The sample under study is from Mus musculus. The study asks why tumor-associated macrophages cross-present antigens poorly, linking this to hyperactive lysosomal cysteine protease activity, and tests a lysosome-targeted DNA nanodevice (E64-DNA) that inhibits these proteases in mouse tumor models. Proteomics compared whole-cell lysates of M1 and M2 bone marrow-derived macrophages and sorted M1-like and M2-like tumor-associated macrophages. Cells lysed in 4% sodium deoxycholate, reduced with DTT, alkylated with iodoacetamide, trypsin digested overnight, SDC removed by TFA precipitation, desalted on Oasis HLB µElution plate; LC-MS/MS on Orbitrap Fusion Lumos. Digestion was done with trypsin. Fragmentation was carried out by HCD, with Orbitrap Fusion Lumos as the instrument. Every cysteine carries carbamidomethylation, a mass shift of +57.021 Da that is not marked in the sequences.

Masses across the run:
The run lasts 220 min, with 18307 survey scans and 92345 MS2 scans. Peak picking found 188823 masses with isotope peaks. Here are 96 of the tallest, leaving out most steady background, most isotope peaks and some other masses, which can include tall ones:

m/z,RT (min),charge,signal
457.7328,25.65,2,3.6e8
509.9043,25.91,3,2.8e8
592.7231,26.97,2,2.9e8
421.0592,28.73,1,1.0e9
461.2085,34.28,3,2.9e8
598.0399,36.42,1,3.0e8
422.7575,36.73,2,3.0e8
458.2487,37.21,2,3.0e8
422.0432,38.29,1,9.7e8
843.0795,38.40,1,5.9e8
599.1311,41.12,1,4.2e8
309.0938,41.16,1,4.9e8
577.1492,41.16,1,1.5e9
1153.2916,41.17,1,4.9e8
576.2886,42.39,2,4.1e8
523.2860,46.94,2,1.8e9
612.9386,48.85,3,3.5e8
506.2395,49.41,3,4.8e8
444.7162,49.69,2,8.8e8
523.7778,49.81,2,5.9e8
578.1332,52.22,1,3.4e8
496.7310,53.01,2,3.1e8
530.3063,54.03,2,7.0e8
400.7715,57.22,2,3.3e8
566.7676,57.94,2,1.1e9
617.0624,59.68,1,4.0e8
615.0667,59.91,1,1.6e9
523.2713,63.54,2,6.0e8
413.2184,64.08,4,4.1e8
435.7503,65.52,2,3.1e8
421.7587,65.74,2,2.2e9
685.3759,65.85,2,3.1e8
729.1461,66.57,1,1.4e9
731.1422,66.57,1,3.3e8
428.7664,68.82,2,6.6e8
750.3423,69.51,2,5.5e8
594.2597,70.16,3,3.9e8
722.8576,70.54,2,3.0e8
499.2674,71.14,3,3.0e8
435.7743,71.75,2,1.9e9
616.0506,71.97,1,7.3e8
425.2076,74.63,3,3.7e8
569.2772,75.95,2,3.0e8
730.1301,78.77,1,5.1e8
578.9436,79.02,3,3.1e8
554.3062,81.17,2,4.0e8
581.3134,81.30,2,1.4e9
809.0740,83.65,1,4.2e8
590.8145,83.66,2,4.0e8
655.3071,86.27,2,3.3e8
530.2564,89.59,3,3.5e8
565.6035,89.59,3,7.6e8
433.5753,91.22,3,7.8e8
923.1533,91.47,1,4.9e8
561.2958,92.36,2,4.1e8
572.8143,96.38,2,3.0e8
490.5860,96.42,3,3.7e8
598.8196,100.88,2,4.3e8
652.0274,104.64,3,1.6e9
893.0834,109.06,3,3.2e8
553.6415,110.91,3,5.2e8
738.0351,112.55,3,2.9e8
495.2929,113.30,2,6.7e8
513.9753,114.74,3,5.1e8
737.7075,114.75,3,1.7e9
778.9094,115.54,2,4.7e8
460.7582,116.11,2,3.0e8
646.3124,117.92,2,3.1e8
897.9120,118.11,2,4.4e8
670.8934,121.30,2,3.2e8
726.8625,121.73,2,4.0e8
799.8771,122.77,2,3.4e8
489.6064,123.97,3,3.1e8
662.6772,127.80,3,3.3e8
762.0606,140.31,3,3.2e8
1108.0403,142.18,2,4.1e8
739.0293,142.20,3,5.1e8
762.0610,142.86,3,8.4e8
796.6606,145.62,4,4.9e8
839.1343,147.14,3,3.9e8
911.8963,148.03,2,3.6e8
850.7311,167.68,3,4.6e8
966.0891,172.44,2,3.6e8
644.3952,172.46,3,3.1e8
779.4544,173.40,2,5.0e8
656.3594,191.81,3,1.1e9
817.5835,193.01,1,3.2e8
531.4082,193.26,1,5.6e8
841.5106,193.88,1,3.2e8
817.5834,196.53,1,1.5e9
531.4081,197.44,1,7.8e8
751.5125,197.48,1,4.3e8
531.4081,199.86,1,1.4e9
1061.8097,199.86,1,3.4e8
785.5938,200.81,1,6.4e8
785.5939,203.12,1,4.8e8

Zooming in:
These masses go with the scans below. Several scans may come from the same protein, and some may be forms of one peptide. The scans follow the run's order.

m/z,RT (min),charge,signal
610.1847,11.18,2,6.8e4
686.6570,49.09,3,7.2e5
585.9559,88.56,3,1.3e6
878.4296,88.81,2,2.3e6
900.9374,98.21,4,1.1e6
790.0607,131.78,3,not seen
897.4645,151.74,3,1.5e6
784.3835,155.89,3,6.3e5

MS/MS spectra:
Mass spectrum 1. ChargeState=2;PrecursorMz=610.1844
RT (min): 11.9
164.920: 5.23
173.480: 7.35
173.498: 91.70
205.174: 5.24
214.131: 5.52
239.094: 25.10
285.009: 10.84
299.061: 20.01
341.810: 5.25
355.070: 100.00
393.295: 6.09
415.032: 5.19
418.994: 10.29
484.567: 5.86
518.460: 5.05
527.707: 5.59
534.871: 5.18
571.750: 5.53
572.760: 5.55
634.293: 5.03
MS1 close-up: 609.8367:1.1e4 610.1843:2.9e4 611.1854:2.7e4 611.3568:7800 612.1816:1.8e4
Top candidate: unassigned

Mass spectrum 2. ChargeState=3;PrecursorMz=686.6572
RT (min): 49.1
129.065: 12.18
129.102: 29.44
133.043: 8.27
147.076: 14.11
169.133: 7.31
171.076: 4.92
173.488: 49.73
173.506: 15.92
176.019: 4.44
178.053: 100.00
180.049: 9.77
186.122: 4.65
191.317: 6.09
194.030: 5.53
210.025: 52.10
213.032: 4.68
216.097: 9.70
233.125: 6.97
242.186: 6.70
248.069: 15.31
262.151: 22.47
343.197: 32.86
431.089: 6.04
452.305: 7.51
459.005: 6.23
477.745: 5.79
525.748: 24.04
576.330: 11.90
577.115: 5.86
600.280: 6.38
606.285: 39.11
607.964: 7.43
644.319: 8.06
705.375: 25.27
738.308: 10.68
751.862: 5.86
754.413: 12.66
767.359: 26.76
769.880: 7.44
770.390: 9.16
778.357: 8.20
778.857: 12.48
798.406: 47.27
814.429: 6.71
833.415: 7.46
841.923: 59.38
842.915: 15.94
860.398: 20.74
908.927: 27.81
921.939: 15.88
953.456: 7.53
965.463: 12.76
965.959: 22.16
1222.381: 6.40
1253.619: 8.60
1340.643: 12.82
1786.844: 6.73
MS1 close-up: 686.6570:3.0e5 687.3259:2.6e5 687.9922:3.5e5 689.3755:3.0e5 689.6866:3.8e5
Top candidate: GASCSGEEEGARLPEGKPVQ [confident, 99%]
From: Rab11 family-interacting protein 5 (Rab11fip5, Q8R361)
Peak labels: [(147.076, "y1"), (343.197, "y3"), (754.413, "y7"), (576.330, "y11++"), (705.375, "y13++"), (769.880, "y14++"), (798.406, "y15++"), (841.923, "y16++"), (921.939, "y17++"), (965.463, "y18++"), (129.065, "b2"), (216.097, "b3"), (833.415, "y16-NH3++"), (133.043, "imm(C(cam))"), (965.959, "y18++ M+1")]

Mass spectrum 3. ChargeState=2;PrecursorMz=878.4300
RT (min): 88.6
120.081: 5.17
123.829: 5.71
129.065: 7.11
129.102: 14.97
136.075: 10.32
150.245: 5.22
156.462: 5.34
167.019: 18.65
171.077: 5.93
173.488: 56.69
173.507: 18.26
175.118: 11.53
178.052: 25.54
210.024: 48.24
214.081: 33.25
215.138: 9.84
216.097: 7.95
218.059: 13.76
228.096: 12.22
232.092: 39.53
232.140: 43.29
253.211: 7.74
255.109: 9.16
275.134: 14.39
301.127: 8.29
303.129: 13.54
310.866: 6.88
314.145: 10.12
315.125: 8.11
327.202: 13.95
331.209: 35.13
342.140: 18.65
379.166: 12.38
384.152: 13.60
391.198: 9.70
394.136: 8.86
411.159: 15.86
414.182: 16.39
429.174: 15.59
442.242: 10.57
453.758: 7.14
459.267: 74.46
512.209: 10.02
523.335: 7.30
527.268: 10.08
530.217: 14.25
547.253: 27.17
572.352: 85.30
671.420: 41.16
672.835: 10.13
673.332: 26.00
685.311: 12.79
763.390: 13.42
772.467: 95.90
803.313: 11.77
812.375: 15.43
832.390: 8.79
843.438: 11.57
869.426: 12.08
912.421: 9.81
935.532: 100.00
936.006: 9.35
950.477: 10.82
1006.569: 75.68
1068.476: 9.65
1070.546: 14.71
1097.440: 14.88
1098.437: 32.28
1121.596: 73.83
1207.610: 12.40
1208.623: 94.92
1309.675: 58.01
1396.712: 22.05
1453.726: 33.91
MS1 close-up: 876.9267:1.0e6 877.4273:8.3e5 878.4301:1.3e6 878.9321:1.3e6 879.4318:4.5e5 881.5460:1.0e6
Top candidate: SSGAGSTSDAYTVIQVGR [confident, 99%]
From: Rab11 family-interacting protein 5 (Rab11fip5, Q8R361)
Peak labels: [(175.118, "y1"), (232.140, "y2"), (331.209, "y3"), (459.267, "y4"), (572.352, "y5"), (671.420, "y6"), (772.467, "y7"), (935.532, "y8"), (1006.569, "y9"), (1121.596, "y10"), (1208.623, "y11"), (1309.675, "y12"), (1396.712, "y13"), (1453.726, "y14"), (232.092, "b3"), (303.129, "b4"), (442.242, "y4-NH3"), (214.081, "b3-H2O"), (342.140, "b5-H2O"), (429.174, "b6-H2O"), (530.217, "b7-H2O"), (803.313, "b10-H2O"), (275.134, "a4"), (869.426, "precursor-H2O++"), (129.065, "int GA"), (216.097, "int SGA"), (136.075, "imm(Y)")]

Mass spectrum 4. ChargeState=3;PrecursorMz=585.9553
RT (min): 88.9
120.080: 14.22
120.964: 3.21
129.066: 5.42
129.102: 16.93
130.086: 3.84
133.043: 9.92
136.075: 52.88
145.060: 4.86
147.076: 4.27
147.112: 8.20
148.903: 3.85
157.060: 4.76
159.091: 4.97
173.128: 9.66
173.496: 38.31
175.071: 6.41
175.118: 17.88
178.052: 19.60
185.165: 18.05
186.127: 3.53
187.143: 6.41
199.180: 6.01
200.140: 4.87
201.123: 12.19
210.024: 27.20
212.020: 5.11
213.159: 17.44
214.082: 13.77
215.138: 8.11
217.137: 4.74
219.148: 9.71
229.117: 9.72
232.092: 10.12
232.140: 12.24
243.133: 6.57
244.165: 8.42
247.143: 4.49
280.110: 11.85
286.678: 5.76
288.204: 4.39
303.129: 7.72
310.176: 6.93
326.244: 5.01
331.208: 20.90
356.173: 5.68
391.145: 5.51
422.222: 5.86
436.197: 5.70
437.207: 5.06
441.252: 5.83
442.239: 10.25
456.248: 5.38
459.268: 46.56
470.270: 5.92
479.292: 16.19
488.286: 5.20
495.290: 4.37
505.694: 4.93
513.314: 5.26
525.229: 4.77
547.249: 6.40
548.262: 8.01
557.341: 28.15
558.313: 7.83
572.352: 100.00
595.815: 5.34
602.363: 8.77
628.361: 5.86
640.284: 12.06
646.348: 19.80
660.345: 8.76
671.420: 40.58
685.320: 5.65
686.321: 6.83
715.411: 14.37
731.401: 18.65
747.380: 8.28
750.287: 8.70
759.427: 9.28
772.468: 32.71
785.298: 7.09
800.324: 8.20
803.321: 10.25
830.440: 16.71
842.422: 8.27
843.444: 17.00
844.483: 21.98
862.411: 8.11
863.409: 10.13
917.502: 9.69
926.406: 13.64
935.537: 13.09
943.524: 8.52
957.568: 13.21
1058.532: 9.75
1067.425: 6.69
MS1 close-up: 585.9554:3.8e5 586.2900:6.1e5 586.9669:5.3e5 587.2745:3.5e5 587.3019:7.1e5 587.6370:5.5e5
The same neutral mass as scan 3, in a different charge state and at about the same time. Recurring here: that scan's y1, y2, y3, y4, y5, y6, y7 and y8.
Top candidate: SSGAGSTSDAYTVIQVGR [confident, 99%]
From: Rab11 family-interacting protein 5 (Rab11fip5, Q8R361)
Peak labels: [(175.118, "y1"), (232.140, "y2"), (331.208, "y3"), (459.268, "y4"), (572.352, "y5"), (286.678, "y5++"), (671.420, "y6"), (772.468, "y7"), (935.537, "y8"), (175.071, "b2"), (232.092, "b3"), (303.129, "b4"), (750.287, "b9"), (442.239, "y4-NH3"), (595.815, "y11-H2O++"), (157.060, "b2-H2O"), (214.082, "b3-H2O"), (803.321, "b10-H2O"), (1067.425, "b12-H2O"), (147.076, "a2"), (391.145, "int STSD"), (136.075, "imm(Y)")]

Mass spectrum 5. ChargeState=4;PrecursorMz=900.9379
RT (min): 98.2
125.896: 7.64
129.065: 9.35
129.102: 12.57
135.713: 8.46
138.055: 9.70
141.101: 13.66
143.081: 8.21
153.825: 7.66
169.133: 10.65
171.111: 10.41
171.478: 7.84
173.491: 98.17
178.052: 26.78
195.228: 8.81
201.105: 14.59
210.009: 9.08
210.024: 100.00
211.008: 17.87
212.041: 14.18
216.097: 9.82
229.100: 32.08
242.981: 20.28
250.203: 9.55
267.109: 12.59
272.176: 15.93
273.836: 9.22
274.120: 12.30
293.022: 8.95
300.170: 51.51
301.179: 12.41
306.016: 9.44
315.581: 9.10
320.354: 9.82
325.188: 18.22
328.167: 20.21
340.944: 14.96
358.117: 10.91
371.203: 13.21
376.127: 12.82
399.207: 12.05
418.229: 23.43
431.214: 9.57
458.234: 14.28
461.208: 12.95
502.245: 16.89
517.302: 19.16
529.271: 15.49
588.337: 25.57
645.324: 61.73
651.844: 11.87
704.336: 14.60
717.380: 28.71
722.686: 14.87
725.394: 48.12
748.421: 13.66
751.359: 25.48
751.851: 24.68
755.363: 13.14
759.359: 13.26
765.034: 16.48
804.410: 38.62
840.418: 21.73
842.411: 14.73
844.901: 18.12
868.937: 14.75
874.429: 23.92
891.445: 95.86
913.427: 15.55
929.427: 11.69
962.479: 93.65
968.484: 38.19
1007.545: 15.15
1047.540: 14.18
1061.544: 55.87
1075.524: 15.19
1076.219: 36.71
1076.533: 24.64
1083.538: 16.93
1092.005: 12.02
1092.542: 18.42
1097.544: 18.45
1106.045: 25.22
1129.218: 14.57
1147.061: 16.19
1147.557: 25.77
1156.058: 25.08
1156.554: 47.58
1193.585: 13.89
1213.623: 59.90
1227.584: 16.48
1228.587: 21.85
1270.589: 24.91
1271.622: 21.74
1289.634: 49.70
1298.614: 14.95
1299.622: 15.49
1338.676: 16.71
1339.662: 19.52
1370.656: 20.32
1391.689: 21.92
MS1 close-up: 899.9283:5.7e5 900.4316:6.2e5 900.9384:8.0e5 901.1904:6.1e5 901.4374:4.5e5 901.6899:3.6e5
Top candidate: GASCSGEEEGARLPEGKPVQVATPMVASSEAVAAEK picked at isotope +1 [likely, 75%]; else GASCSGEEEGARLPEGKPVQ[+0.9840]VATPMVASSEAVAAEK [unlikely, 10%]
A deamidated peptide is hard to tell from a heavier isotope of the unmodified one.
From: Rab11 family-interacting protein 5 (Rab11fip5, Q8R361)
Peak labels (best match): [(418.229, "y4"), (517.302, "y5"), (588.337, "y6"), (717.380, "y7"), (804.410, "y8"), (891.445, "y9"), (962.479, "y10"), (1061.544, "y11"), (1289.634, "y13"), (645.324, "y13++"), (1075.524, "y32+++"), (129.065, "b2"), (216.097, "b3"), (376.127, "b4"), (1156.058, "b23++"), (129.102, "y1-H2O"), (201.105, "y4-NH3++"), (874.429, "y9-NH3"), (1271.622, "y13-H2O"), (358.117, "b4-H2O"), (1147.061, "b23-H2O++"), (1147.557, "b23-NH3++"), (325.188, "int PVQ"), (328.167, "int PMV"), (399.207, "int PMVA"), (1156.554, "b23++ M+1")]

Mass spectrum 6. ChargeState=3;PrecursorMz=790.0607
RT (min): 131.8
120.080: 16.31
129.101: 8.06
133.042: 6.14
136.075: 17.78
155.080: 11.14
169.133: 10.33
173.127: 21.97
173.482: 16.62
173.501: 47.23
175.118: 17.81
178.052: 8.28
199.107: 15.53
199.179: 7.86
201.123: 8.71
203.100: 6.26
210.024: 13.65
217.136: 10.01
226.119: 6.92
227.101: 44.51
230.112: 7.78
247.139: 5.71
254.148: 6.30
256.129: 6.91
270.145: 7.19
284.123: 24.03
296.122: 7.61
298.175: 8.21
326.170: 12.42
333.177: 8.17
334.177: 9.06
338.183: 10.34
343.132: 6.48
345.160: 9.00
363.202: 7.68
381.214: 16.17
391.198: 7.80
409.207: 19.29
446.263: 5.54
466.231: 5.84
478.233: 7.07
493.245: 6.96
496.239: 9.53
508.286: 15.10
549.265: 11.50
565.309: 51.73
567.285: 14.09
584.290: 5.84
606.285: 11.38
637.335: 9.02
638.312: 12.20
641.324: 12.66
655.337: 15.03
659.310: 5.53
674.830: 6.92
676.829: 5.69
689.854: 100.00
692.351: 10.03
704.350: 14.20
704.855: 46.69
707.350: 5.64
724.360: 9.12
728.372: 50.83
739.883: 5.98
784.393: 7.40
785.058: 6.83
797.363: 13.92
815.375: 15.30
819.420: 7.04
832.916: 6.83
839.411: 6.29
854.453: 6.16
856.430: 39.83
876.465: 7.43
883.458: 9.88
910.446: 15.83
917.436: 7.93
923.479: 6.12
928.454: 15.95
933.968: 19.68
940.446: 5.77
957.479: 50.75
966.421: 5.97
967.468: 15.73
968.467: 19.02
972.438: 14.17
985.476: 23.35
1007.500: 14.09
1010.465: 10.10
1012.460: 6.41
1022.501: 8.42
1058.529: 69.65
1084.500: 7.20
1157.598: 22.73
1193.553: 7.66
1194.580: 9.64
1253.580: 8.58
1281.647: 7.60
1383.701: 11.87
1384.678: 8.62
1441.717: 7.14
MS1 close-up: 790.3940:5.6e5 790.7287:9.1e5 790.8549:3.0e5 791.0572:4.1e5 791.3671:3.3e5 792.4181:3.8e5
Top candidate: QPSLSAACLGPEVTTQYGGLYR [confident, 99%]
From: Acylamino-acid-releasing enzyme (Apeh, Q8R146)
Peak labels: [(175.118, "y1"), (338.183, "y2"), (508.286, "y4"), (565.309, "y5"), (728.372, "y6"), (856.430, "y7"), (957.479, "y8"), (1058.529, "y9"), (1157.598, "y10"), (1383.701, "y12"), (692.351, "y12++"), (226.119, "b2"), (655.337, "b7"), (815.375, "b8"), (928.454, "b9"), (985.476, "b10"), (839.411, "y7-NH3"), (940.446, "y8-NH3"), (296.122, "b3-NH3"), (409.207, "b4-NH3"), (496.239, "b5-NH3"), (567.285, "b6-NH3"), (637.335, "b7-H2O"), (638.312, "b7-NH3"), (797.363, "b8-H2O"), (910.446, "b9-H2O"), (967.468, "b10-H2O"), (1193.553, "b12-H2O"), (784.393, "precursor-NH3+++"), (155.080, "int GP"), (173.127, "int SL-CO"), (199.107, "int PE-CO"), (201.123, "int SL"), (227.101, "int PE"), (230.112, "int TQ"), (284.123, "int GPE"), (298.175, "int PSL"), (326.170, "int PEV"), (334.177, "int GLY"), (345.160, "int ACL"), (391.198, "int YGGL"), (133.042, "imm(C(cam))"), (136.075, "imm(Y)"), (968.467, "b10-H2O M+1")]

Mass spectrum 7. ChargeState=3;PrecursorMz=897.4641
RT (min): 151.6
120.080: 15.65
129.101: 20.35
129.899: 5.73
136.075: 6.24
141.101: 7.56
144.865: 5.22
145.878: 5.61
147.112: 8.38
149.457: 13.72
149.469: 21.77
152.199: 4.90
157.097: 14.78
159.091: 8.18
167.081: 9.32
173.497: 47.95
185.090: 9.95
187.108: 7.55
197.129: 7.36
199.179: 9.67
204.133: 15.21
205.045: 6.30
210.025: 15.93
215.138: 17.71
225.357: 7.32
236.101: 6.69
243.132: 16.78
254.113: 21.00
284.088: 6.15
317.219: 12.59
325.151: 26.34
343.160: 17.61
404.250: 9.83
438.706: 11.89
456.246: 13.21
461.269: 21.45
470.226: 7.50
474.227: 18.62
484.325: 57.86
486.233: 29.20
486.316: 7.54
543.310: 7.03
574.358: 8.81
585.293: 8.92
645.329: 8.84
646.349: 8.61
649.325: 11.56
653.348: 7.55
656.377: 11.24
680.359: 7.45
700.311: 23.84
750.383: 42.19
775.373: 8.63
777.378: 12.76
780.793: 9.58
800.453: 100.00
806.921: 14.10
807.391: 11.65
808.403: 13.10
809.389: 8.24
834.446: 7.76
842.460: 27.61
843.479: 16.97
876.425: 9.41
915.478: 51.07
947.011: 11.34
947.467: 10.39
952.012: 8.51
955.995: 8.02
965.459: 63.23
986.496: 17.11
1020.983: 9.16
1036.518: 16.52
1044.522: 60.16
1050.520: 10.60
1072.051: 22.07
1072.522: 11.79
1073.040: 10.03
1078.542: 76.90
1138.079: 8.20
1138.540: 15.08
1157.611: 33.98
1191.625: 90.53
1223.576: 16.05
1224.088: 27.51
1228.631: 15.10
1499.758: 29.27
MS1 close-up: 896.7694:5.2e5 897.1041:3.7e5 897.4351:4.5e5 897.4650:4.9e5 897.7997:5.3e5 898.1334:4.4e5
Top candidate: KYDLESASAILPSSALEDPELGSLGK [confident, 99%]
From: Rab11 family-interacting protein 5 (Rab11fip5, Q8R361)
Peak labels: [(147.112, "y1"), (204.133, "y2"), (317.219, "y3"), (404.250, "y4"), (461.269, "y5"), (574.358, "y6"), (800.453, "y8"), (915.478, "y9"), (1044.522, "y10"), (1157.611, "y11"), (1228.631, "y12"), (1499.758, "y15"), (750.383, "y15++"), (806.921, "y16++"), (649.325, "b5"), (807.391, "b7"), (965.459, "b9"), (1078.542, "b10"), (1191.625, "b11"), (129.101, "y1-H2O"), (187.108, "y2-NH3"), (438.706, "b8-H2O++"), (474.227, "b9-H2O++"), (157.097, "int PS-CO"), (167.081, "int PS-H2O"), (185.090, "int PS"), (215.138, "int LE-CO"), (243.132, "int LE"), (343.160, "int PSSA"), (456.246, "int PSSAL"), (136.075, "imm(Y)")]

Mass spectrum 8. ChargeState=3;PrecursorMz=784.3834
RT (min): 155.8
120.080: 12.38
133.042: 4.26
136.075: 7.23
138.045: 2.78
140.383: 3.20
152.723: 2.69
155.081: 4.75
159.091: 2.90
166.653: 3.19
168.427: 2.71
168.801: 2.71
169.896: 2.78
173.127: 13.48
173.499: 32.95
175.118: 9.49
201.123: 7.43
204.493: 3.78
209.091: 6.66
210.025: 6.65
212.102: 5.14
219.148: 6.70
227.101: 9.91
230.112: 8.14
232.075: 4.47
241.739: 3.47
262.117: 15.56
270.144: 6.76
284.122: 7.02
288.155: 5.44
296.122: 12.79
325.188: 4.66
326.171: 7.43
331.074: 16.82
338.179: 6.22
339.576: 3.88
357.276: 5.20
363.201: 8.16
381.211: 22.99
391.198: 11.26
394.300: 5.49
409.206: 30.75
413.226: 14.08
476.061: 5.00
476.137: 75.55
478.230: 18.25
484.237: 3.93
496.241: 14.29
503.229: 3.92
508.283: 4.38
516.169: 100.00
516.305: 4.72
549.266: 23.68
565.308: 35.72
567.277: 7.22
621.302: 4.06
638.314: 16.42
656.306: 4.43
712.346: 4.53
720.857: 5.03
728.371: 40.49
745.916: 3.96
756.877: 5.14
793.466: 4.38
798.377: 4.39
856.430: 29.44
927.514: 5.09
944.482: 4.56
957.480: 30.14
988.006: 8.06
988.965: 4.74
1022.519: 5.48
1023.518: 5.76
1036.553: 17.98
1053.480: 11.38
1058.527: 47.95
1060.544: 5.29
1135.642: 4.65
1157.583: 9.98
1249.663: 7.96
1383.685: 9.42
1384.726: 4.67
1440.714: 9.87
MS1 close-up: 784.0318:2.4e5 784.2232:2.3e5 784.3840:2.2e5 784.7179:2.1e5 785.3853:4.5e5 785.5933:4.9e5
Relative to scan 6, the neutral mass is about 17.03 Da lighter. Shared peaks include scan 6's y4, y5, y6, y7, y8, y9, y10 and y12. Moved by the same mass: scan 6's b2 to 209.091, b7 to 638.314.
Top candidate: [-17.0265]-QPSLSAACLGPEVTTQYGGLYR [confident, 99%]
From: Acylamino-acid-releasing enzyme (Apeh, Q8R146)
Peak labels: [(175.118, "y1"), (338.179, "y2"), (508.283, "y4"), (565.308, "y5"), (728.371, "y6"), (856.430, "y7"), (957.480, "y8"), (1058.527, "y9"), (1157.583, "y10"), (1383.685, "y12"), (1440.714, "y13"), (720.857, "y13++"), (209.091, "b2"), (296.122, "b3"), (409.206, "b4"), (496.241, "b5"), (567.277, "b6"), (638.314, "b7"), (712.346, "y13-NH3++"), (391.198, "b4-H2O"), (478.230, "b5-H2O"), (549.266, "b6-H2O"), (381.211, "a4"), (155.081, "int GP"), (173.127, "int SL-CO"), (201.123, "int SL"), (212.102, "int TQ-H2O"), (227.101, "int PE"), (230.112, "int TQ"), (232.075, "int AC"), (270.144, "int SLS-H2O"), (284.122, "int GPE"), (288.155, "int SLS"), (326.171, "int PEV"), (133.042, "imm(C(cam))"), (136.075, "imm(Y)")]

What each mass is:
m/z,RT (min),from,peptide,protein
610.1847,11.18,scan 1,not assigned,-
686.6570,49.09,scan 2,GASCSGEEEGARLPEGKPVQ,Rab11fip5
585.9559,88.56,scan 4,SSGAGSTSDAYTVIQVGR,Rab11fip5
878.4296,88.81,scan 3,SSGAGSTSDAYTVIQVGR,Rab11fip5
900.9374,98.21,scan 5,GASCSGEEEGARLPEGKPVQVATPMVASSEAVAAEK picked at isotope +1 (uncertain),Rab11fip5
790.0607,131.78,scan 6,QPSLSAACLGPEVTTQYGGLYR,Apeh
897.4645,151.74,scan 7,KYDLESASAILPSSALEDPELGSLGK,Rab11fip5
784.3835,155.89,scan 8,[-17.0265]-QPSLSAACLGPEVTTQYGGLYR,Apeh

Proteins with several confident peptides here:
- Scans 2, 3, 4, 5 and 7: 4 peptides of Rab11 family-interacting protein 5 (Rab11fip5, Q8R361). These scans cover residues 35-52, 202-227 and 412-447 of its 645 residues.